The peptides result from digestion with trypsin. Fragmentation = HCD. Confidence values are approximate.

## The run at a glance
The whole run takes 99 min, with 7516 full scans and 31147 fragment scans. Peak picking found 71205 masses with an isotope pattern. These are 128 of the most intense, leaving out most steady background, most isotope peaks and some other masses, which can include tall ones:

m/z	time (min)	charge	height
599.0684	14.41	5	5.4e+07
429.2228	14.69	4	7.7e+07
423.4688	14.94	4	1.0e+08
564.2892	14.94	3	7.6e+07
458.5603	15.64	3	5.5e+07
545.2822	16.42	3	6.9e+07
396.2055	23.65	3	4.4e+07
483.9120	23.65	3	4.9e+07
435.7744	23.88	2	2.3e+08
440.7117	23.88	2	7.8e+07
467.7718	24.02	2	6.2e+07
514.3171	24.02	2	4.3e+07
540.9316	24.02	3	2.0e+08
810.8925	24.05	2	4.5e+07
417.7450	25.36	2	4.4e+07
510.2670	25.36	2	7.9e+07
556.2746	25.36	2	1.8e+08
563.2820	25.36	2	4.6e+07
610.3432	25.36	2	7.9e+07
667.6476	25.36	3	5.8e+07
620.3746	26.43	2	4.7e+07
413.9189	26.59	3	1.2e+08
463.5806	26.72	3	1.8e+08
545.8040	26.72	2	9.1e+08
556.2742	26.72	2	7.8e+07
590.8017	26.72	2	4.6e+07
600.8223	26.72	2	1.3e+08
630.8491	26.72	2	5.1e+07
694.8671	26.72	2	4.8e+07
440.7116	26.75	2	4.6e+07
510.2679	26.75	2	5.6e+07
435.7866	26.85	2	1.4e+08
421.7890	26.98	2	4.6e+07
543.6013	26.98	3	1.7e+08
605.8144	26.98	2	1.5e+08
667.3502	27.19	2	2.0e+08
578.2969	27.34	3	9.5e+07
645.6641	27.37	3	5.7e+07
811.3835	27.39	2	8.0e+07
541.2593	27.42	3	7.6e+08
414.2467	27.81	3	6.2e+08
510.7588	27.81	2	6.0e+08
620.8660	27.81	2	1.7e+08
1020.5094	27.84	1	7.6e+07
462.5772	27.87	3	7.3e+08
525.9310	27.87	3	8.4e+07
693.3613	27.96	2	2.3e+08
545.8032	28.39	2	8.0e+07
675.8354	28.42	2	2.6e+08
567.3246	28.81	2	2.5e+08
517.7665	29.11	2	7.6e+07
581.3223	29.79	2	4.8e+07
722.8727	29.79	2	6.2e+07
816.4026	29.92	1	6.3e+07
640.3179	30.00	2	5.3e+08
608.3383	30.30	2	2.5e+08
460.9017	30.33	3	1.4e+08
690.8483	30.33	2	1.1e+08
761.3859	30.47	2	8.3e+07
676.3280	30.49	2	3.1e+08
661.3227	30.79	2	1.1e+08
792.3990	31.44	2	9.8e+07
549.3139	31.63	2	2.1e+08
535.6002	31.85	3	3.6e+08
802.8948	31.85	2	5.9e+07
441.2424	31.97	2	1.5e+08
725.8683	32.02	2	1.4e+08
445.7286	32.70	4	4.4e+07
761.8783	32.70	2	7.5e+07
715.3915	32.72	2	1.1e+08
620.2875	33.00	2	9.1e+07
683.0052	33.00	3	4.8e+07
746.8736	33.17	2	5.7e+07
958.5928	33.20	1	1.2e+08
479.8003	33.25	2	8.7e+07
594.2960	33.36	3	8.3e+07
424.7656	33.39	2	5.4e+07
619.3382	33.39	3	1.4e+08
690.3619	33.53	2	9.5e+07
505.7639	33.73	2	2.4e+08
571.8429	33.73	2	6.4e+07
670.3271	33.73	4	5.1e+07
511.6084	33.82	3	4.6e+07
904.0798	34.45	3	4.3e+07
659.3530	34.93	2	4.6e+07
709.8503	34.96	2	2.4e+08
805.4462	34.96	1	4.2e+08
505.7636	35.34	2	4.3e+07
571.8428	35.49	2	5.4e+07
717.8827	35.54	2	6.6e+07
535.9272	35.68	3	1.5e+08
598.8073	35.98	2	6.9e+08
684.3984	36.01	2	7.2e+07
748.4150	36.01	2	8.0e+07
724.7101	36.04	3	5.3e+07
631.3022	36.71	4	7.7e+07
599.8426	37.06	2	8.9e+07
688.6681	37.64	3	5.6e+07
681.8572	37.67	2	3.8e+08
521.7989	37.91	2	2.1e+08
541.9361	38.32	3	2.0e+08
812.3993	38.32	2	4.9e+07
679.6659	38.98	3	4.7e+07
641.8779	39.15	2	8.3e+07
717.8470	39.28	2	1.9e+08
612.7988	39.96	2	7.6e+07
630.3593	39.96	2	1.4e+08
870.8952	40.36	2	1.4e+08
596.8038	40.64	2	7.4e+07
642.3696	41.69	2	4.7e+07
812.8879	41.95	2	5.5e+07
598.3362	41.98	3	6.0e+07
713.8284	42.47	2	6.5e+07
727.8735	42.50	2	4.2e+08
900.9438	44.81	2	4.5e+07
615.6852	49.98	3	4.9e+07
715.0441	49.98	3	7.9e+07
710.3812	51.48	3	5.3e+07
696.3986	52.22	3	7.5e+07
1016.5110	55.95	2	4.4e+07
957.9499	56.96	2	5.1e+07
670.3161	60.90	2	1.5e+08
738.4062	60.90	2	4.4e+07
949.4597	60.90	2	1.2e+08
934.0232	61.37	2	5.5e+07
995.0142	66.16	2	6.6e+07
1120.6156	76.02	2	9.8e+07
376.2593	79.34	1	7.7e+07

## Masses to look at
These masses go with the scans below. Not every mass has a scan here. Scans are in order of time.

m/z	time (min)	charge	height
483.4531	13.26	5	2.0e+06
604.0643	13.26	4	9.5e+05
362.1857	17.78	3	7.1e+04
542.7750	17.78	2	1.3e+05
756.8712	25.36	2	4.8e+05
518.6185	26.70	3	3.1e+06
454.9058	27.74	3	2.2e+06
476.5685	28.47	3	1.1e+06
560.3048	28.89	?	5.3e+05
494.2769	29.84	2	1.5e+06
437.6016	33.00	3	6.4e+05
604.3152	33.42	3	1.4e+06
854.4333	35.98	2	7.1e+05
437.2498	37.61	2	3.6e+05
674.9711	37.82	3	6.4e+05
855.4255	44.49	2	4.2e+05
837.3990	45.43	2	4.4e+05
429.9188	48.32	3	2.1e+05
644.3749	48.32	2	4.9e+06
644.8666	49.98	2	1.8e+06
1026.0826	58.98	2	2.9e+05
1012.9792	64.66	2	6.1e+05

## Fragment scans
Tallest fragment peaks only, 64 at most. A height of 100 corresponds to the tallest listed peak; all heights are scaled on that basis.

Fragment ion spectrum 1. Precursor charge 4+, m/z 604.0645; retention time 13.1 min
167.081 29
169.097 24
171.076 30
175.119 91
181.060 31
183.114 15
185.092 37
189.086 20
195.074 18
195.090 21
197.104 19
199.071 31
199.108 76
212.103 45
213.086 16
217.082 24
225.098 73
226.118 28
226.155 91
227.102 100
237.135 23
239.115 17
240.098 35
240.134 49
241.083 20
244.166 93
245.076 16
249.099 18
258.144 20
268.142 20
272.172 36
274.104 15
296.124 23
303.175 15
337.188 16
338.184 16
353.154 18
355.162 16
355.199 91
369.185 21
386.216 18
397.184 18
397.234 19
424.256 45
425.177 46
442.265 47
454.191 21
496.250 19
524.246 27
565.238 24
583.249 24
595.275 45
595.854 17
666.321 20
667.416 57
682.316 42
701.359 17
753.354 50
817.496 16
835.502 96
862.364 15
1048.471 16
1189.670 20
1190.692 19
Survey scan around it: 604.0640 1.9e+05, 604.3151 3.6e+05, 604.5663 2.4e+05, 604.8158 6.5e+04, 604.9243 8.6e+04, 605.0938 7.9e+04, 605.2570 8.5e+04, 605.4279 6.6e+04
Top hit: SADATHVAPSESAPEKPAPKPTPK (fairly high)
Fragment ions: y2-H2O at 226.155, y2 at 244.166, b3 at 274.104, int. PEK-H2O at 337.188, int. THV at 338.184, int. PEK at 355.199, y11+++ at 397.234, y4-H2O at 424.256, int. DATH at 425.177, y4 at 442.265, b6-H2O at 565.238, b6 at 583.249, y6 at 667.416, b7 at 682.316, b8 at 753.354, y8-H2O at 817.496, y8 at 835.502, b11-H2O at 1048.471

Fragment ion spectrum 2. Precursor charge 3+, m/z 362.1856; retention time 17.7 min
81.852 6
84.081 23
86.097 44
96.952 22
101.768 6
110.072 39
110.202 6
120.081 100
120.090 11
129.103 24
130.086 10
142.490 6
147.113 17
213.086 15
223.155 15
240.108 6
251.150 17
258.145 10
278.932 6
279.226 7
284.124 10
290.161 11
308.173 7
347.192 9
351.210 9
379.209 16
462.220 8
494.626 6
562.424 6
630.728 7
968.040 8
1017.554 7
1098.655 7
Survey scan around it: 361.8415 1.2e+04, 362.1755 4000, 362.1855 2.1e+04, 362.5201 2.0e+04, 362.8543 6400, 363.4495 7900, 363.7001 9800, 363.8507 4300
Top hit: HIGAFPDAEK (high)
Fragment ions: Imm-K-NH3 at 84.081, Imm-L/I at 86.097, Imm-H at 110.072, Imm-F at 120.081, y1-H2O at 129.103, y1-NH3 at 130.086, y1 at 147.113, int. PD at 213.086, a2 at 223.155, b2 at 251.150, y2-H2O at 258.145, int. PDA at 284.124, b3-H2O at 290.161, b3 at 308.173, y3 at 347.192, b4 at 379.209, y4 at 462.220

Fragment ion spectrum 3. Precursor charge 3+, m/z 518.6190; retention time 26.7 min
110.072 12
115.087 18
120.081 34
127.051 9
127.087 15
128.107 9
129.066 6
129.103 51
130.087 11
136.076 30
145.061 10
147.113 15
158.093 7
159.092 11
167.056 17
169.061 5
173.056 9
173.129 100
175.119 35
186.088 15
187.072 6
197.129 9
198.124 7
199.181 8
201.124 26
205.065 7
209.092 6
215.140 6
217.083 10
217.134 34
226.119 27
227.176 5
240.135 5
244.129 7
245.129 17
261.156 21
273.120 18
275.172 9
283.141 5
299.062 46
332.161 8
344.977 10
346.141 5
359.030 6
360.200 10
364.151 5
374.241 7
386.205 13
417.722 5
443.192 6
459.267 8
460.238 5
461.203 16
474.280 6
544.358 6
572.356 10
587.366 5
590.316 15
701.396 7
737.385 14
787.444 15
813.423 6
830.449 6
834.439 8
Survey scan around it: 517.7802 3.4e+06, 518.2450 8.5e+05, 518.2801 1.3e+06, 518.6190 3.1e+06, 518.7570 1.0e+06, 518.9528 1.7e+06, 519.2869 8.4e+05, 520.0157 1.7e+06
Top hit: LSGQIPQGGELQK(+43.01)R (low)
Fragment ions: y1-NH3 at 158.093, a2 at 173.129, y1 at 175.119, b2 at 201.124, b3-H2O at 240.135, int. SGQ at 273.120, int. PQG at 283.141, b4 at 386.205, y3 at 474.280, y4 at 587.366, y7-NH3 at 813.423, y7 at 830.449

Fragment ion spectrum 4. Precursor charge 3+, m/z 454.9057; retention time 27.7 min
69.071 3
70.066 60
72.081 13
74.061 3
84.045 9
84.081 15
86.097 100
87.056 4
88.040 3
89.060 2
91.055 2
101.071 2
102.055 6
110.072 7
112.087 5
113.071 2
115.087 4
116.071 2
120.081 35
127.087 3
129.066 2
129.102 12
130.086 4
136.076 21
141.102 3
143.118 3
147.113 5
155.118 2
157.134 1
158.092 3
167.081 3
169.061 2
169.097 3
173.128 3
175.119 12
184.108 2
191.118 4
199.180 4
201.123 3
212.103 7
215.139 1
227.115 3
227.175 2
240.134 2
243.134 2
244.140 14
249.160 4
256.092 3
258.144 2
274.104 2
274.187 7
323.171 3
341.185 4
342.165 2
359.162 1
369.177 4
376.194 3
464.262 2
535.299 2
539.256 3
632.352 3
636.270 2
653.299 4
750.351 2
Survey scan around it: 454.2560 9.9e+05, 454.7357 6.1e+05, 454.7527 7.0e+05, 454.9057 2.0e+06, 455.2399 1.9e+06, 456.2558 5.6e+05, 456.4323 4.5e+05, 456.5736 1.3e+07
Top hit: EGSLLLPNYNSR (high)
Fragment ions: Imm-P at 70.066, Imm-E-H2O at 84.045, Imm-L/I at 86.097, Imm-N at 87.056, a1 at 102.055, Imm-R-NH3 at 112.087, Imm-Y at 136.076, y1-NH3 at 158.092, b2-H2O at 169.061, int. SL-CO at 173.128, y1 at 175.119, int. PN-CO at 184.108, int. LL-CO at 199.180, int. SL at 201.123, int. PN at 212.103, int. LL at 227.175, int. GSL-H2O at 240.134, y2-H2O at 244.140, b3-H2O at 256.092, int. GSL at 258.144, b3 at 274.104, b4-H2O at 369.177, y3 at 376.194, y4 at 539.256, y5-NH3 at 636.270, y5 at 653.299, y6 at 750.351

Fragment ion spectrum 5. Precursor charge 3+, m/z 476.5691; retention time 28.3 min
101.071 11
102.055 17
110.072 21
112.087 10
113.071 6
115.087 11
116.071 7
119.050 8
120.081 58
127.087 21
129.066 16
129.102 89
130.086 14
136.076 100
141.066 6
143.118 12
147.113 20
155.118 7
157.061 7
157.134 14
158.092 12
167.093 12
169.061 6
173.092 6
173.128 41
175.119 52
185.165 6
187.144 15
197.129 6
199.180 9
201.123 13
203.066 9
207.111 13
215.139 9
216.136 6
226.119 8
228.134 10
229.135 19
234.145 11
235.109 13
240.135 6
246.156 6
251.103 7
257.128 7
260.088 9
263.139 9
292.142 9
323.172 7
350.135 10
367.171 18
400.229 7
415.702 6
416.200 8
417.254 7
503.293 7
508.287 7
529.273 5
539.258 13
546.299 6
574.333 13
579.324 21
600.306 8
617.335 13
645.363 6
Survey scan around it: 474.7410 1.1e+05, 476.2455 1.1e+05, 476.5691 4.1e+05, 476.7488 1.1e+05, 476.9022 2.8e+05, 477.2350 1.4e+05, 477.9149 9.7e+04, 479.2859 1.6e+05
Top hit: AGVYADYAAEK(+43.01)AR (fairly high)
Fragment ions: a2 at 101.071, Imm-E at 102.055, Imm-R-NH3 at 112.087, b2 at 129.066, Imm-Y at 136.076, y1-NH3 at 158.092, y1 at 175.119, b3 at 228.134, y2 at 246.156, int. YAD at 350.135, y3-NH3 at 400.229, y3 at 417.254, y4-NH3 at 529.273, y4 at 546.299, y5-NH3 at 600.306, y5 at 617.335

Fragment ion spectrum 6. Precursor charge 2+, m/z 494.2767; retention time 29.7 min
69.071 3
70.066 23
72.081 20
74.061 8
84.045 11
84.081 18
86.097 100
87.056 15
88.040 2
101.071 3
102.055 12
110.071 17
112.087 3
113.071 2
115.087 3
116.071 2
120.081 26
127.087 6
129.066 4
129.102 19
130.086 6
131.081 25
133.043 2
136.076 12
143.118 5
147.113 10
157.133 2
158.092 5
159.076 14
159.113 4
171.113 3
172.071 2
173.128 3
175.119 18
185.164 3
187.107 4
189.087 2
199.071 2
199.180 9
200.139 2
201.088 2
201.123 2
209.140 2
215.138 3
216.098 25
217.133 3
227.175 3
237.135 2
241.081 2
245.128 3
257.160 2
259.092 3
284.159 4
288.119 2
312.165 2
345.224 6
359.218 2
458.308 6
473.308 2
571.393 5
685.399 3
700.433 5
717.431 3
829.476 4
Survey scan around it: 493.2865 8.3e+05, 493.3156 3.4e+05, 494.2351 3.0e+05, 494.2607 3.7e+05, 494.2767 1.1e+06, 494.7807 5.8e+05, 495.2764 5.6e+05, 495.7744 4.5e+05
Top hit: SAEELLAVR (high)
Fragment ions: Imm-V at 72.081, Imm-E-H2O at 84.045, Imm-L/I at 86.097, Imm-E at 102.055, Imm-R-NH3 at 112.087, a2 at 131.081, int. AV-CO at 143.118, y1-NH3 at 158.092, b2 at 159.076, int. AV at 171.113, y1 at 175.119, int. LL-CO at 199.180, int. AE at 201.088, int. LL at 227.175, int. EE-H2O at 241.081, y2-NH3 at 257.160, int. EE at 259.092, b3 at 288.119, y3 at 345.224, y4 at 458.308, y5 at 571.393, y6 at 700.433, y7 at 829.476

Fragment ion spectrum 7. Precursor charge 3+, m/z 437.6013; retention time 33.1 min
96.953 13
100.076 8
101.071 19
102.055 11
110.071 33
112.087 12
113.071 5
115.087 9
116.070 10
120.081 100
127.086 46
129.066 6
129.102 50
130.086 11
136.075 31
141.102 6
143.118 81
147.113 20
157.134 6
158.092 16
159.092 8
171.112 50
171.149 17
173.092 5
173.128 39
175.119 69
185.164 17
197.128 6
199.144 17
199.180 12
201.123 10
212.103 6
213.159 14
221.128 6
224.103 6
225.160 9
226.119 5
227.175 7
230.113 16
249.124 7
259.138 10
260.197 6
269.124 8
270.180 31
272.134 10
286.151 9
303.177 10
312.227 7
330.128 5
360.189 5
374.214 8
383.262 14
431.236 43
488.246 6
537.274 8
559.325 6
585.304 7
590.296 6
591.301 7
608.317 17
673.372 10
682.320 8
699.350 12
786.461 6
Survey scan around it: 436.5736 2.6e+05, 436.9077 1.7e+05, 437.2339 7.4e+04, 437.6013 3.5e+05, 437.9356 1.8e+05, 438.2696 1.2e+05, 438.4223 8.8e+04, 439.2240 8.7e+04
Top hit: unassigned

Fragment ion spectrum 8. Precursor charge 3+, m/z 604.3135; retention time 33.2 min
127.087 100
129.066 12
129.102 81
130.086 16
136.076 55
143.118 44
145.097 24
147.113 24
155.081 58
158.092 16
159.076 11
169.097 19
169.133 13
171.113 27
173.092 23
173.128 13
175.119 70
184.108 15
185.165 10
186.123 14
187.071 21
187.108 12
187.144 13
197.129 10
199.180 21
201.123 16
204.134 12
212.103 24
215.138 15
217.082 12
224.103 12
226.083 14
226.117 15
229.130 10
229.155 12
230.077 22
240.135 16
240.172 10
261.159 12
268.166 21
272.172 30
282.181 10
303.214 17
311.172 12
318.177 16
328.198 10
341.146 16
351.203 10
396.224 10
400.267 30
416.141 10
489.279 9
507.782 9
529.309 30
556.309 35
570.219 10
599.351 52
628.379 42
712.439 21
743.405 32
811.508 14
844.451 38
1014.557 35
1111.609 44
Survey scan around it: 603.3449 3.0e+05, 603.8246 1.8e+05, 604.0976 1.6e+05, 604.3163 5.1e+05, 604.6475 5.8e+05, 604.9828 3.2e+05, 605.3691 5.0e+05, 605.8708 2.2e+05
Top hit: K(+43.01)GENDLPGLTDVEKPR (low); or (+43.01)-KGENDLPGLTDVEKPR (very low)
Localization is not certain.
Fragment ions (top candidate): y1-NH3 at 158.092, y1 at 175.119, b2-NH3 at 212.103, b2 at 229.130, int. LPG at 268.166, y2 at 272.172, b3-NH3 at 341.146, y3 at 400.267, int. GEND at 416.141, y9++ at 507.782, y4 at 529.309, y10++ at 556.309, b5-NH3 at 570.219, y5 at 628.379, y6 at 743.405, y7 at 844.451, y9 at 1014.557, y10 at 1111.609

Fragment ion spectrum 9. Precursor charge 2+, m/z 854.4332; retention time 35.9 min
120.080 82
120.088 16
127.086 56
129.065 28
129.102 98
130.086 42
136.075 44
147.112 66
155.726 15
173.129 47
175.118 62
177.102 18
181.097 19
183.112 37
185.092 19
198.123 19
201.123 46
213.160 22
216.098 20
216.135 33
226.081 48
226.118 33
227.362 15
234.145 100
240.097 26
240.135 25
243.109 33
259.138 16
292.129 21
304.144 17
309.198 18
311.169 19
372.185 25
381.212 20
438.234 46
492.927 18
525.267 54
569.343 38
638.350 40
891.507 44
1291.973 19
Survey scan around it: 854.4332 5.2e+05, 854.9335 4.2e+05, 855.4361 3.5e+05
Top hit: LSGNQNQQSILSGFSK (high)
Fragment ions: Imm-F at 120.080, y1-H2O at 129.102, y1-NH3 at 130.086, y1 at 147.112, a2 at 173.129, b2-H2O at 183.112, b2 at 201.123, int. QS at 216.098, y2-H2O at 216.135, y2 at 234.145, b3-H2O at 240.135, int. NQ at 243.109, int. SGF at 292.129, b4 at 372.185, y3 at 381.212, y4 at 438.234, y5 at 525.267, y6 at 638.350

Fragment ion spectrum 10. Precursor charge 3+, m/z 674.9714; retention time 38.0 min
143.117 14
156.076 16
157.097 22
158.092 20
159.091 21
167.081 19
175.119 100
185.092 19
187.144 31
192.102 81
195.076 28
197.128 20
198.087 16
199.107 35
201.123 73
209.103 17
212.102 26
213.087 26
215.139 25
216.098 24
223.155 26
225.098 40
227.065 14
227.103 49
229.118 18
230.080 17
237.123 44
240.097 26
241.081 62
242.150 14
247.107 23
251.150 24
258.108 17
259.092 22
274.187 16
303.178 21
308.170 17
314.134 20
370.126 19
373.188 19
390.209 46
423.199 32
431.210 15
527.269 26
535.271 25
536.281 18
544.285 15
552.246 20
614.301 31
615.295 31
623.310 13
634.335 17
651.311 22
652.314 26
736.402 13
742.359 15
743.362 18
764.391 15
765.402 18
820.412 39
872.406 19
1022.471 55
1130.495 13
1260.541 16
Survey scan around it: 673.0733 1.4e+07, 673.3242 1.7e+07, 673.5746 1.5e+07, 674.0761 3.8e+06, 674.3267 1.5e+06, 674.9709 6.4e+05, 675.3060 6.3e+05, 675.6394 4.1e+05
Top hit: YTIQDGDAHSDWVSC(+71.04)VR (low)
Fragment ions: y1-NH3 at 158.092, Imm-W at 159.091, y1 at 175.119, a2 at 237.123, b2-H2O at 247.107, y2 at 274.187, int. WVS at 373.188, y3-NH3 at 431.210, y4 at 535.271, y5 at 634.335, y6 at 820.412, y8 at 1022.471

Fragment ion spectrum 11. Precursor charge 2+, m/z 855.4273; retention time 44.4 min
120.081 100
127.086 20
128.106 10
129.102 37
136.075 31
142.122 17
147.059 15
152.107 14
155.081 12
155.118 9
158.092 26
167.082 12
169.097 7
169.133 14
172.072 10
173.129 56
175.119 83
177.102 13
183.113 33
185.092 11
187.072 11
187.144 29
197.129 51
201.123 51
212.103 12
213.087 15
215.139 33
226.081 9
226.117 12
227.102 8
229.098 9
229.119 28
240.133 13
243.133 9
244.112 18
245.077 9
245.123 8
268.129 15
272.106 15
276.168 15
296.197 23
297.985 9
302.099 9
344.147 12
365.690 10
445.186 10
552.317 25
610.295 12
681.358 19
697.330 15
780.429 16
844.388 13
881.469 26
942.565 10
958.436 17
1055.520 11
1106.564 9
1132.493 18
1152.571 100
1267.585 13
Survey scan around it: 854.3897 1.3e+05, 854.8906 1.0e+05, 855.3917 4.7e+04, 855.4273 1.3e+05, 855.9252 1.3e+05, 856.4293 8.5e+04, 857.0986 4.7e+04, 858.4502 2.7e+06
Top hit: LTVEDPC(+71.04)TVEYITR (fairly high)
Fragment ions: Imm-Y at 136.075, y1-NH3 at 158.092, y1 at 175.119, a2 at 187.144, b2-H2O at 197.129, b2 at 215.139, y2 at 276.168, b3-H2O at 296.197, int. VED at 344.147, y4 at 552.317, y5 at 681.358, y6 at 780.429, y7 at 881.469, y8 at 1055.520, y9 at 1152.571, y10 at 1267.585

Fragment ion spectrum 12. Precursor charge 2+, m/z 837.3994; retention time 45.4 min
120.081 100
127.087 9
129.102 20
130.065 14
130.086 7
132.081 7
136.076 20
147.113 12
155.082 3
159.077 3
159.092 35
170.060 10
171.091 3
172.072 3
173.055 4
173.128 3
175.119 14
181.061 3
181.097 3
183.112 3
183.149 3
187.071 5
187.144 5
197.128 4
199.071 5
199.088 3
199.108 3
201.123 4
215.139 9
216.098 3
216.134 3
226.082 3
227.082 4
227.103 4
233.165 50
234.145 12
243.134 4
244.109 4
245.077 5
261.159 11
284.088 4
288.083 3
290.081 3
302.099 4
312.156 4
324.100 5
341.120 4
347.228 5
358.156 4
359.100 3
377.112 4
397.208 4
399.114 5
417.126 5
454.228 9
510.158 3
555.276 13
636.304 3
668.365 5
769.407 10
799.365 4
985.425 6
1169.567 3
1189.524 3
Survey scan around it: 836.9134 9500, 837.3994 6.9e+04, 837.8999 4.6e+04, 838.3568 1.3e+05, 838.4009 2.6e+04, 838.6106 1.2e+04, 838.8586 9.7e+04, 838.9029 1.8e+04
Top hit: FLEDGDEVTLTGYSK (high)
Fragment ions: Imm-F at 120.081, y1-H2O at 129.102, y1-NH3 at 130.086, Imm-Y at 136.076, y1 at 147.113, int. TG at 159.077, int. DG at 173.055, int. VT-CO at 173.128, int. VT-H2O at 183.112, int. TL-CO at 187.144, int. TL-H2O at 197.128, int. VT at 201.123, int. TL at 215.139, y2-H2O at 216.134, a2 at 233.165, y2 at 234.145, int. LE at 243.134, int. ED at 245.077, b2 at 261.159, int. EDG-H2O at 284.088, int. DGD at 288.083, int. EDG at 302.099, y3 at 397.208, int. EDGD at 417.126, y4 at 454.228, y5 at 555.276, y6 at 668.365, y7 at 769.407, y11 at 1169.567

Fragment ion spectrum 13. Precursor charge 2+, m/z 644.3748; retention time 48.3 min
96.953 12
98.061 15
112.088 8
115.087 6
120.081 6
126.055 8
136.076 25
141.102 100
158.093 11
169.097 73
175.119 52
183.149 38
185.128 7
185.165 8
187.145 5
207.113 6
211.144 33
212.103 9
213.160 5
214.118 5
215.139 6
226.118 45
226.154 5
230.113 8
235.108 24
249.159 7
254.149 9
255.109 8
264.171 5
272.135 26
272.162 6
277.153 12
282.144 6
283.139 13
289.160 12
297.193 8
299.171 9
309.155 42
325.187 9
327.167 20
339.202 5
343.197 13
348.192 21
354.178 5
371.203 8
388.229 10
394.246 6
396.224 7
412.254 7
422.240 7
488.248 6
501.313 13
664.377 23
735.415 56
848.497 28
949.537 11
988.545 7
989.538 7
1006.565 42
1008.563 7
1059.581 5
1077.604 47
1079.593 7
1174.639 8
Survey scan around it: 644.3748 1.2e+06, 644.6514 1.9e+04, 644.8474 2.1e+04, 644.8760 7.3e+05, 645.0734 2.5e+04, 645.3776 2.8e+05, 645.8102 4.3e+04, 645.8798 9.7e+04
Top hit: LPAGTIAYLVNR (high)
Fragment ions: Imm-R-NH3 at 112.088, Imm-Y at 136.076, int. PA-CO at 141.102, y1-NH3 at 158.093, int. PA at 169.097, y1 at 175.119, a2 at 183.149, int. IA at 185.128, int. LV-CO at 185.165, int. TI-CO at 187.145, int. AY-CO at 207.113, b2 at 211.144, int. AGT-H2O at 212.103, int. LV at 213.160, int. VN at 214.118, int. TI at 215.139, int. PAG at 226.118, int. AGT at 230.113, int. AY at 235.108, int. YL-CO at 249.159, int. GTI-H2O at 254.149, b3-H2O at 264.171, y2-NH3 at 272.135, int. GTI at 272.162, int. YL at 277.153, y2 at 289.160, int. PAGT at 327.167, b4 at 339.202, int. AGTI at 343.197, int. IAY at 348.192, y3-NH3 at 371.203, y3 at 388.229, b5-H2O at 422.240, y4 at 501.313, y5 at 664.377, y6 at 735.415, y7 at 848.497, y8 at 949.537, y9-H2O at 988.545, y9-NH3 at 989.538, y9 at 1006.565, y10-H2O at 1059.581, y10 at 1077.604

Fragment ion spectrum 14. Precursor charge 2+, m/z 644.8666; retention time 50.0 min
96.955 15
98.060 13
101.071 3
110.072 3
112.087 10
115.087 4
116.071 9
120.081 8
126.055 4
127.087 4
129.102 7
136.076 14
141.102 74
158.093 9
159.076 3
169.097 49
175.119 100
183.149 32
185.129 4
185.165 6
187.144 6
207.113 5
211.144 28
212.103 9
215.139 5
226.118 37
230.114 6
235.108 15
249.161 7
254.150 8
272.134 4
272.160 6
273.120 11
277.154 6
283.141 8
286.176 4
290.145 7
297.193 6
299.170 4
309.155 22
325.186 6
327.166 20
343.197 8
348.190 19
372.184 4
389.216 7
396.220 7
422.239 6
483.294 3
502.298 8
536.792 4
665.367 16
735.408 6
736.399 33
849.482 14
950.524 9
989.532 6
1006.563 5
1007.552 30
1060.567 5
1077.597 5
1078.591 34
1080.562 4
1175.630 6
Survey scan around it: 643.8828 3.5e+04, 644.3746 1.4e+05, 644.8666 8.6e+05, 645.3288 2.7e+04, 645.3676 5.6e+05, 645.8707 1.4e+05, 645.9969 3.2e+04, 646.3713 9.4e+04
Compared with scan 13, the neutral mass is about 0.98 Da heavier. Recurring here: scan 13's b2 and y1. Shifted by that mass: that scan's y2 to 290.145, y3 to 389.216, y4 to 502.298, y5 to 665.367, y6 to 736.399.
Top hit: LPAGTIAYLVN(+0.98)R (high)
Fragment ions: Imm-R-NH3 at 112.087, Imm-Y at 136.076, int. PA-CO at 141.102, y1-NH3 at 158.093, int. GT at 159.076, int. PA at 169.097, y1 at 175.119, a2 at 183.149, int. IA at 185.129, int. TI-CO at 187.144, int. AY-CO at 207.113, b2 at 211.144, int. AGT-H2O at 212.103, int. TI at 215.139, int. PAG at 226.118, int. AGT at 230.114, int. AY at 235.108, int. YL-CO at 249.161, int. GTI-H2O at 254.150, y2-H2O at 272.134, int. GTI at 272.160, y2-NH3 at 273.120, int. YL at 277.154, int. TIA at 286.176, y2 at 290.145, int. PAGT at 327.166, int. AGTI at 343.197, int. IAY at 348.190, y3-NH3 at 372.184, y3 at 389.216, b5-H2O at 422.239, y4 at 502.298, y5 at 665.367, y6 at 736.399, y7 at 849.482, y8 at 950.524, y9-H2O at 989.532, y9 at 1007.552, y10 at 1078.591

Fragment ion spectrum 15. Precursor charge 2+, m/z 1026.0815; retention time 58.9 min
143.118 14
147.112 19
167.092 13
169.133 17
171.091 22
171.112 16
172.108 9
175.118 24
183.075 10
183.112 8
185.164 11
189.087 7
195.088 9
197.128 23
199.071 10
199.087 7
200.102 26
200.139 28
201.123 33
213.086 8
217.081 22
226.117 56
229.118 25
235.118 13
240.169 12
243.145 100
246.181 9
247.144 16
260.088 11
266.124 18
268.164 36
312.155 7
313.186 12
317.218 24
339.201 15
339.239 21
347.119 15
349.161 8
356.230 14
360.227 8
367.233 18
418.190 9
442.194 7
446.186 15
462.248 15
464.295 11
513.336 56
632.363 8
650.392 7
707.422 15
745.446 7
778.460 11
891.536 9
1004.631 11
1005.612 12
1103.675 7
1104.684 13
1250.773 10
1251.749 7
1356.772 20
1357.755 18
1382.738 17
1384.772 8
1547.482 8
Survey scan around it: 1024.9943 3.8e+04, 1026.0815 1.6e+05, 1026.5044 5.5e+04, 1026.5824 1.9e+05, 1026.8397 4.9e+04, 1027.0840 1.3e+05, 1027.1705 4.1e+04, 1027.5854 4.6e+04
Top hit: AK(+43.01)LSSGDVFVILAGHPVAVK (medium); or (+43.01)-AKLSSGDVFVILAGHPVAVK (very low)
Localization is not certain.
Fragment ions (top candidate): y1 at 147.112, b2-NH3 at 226.117, b2 at 243.145, y2 at 246.181, int. SGD at 260.088, int. AGH at 266.124, int. PVA at 268.164, y3 at 317.218, b3-NH3 at 339.201, int. SSGD at 347.119, b3 at 356.230, int. FVI at 360.227, int. PVAV at 367.233, y5 at 513.336, y6 at 650.392, y7 at 707.422, y8 at 778.460, y9 at 891.536, y10 at 1004.631, y11 at 1103.675, y12 at 1250.773, b14-NH3 at 1384.772

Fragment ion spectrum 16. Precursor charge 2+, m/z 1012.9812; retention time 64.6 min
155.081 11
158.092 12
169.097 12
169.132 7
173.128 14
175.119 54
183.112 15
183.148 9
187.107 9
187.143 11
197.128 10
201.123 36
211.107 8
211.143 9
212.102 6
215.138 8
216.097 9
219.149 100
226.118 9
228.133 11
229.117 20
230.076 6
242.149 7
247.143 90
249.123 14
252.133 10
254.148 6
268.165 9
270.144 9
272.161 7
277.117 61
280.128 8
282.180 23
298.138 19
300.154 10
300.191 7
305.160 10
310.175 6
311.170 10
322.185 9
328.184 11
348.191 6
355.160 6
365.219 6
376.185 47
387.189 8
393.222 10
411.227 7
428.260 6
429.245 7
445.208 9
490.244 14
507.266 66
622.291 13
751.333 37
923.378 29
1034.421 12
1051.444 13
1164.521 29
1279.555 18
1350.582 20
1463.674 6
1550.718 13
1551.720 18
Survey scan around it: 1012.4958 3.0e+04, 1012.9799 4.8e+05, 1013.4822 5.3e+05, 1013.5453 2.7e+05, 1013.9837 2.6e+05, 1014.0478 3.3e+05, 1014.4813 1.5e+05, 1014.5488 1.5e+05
Top hit: VFEVSLADLQGDEDNAFR (high)
Fragment ions: y1-NH3 at 158.092, int. VS-H2O at 169.097, int. SL-CO at 173.128, y1 at 175.119, int. SL-H2O at 183.112, int. VS at 187.107, int. SL at 201.123, int. EV-H2O at 211.107, a2 at 219.149, int. EV at 229.117, int. DN at 230.076, int. LQ at 242.149, b2 at 247.143, int. FE-CO at 249.123, int. SLA-H2O at 254.148, int. SLA at 272.161, int. FE at 277.117, int. VSL-H2O at 282.180, int. LAD at 300.154, int. VSL at 300.191, y2-NH3 at 305.160, y2 at 322.185, a3 at 348.191, b3 at 376.185, int. SLAD at 387.189, y3 at 393.222, y4-NH3 at 490.244, y4 at 507.266, y5 at 622.291, y6 at 751.333, y8 at 923.378, y9-NH3 at 1034.421, y9 at 1051.444, y10 at 1164.521, y11 at 1279.555, y12 at 1350.582, y13 at 1463.674, y14 at 1550.718, y14 M+1 at 1551.720

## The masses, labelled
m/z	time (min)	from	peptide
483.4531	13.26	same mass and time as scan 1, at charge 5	SADATHVAPSESAPEKPAPKPTPK
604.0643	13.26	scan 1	SADATHVAPSESAPEKPAPKPTPK
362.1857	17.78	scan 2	HIGAFPDAEK
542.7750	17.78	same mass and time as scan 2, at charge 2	HIGAFPDAEK
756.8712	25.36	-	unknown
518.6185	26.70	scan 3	LSGQIPQGGELQK(+43.01)R (only a guess)
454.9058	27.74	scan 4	EGSLLLPNYNSR
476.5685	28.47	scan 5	AGVYADYAAEK(+43.01)AR
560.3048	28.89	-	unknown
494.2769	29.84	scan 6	SAEELLAVR
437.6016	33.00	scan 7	unknown
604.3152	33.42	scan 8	K(+43.01)GENDLPGLTDVEKPR (site uncertain)
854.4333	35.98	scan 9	LSGNQNQQSILSGFSK
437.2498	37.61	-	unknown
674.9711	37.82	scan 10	YTIQDGDAHSDWVSC(+71.04)VR (only a guess)
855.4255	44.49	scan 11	LTVEDPC(+71.04)TVEYITR
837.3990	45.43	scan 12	FLEDGDEVTLTGYSK
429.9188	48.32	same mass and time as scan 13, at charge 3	LPAGTIAYLVNR
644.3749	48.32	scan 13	LPAGTIAYLVNR
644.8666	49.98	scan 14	LPAGTIAYLVN(+0.98)R
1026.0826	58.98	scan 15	AK(+43.01)LSSGDVFVILAGHPVAVK (site uncertain)
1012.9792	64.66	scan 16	VFEVSLADLQGDEDNAFR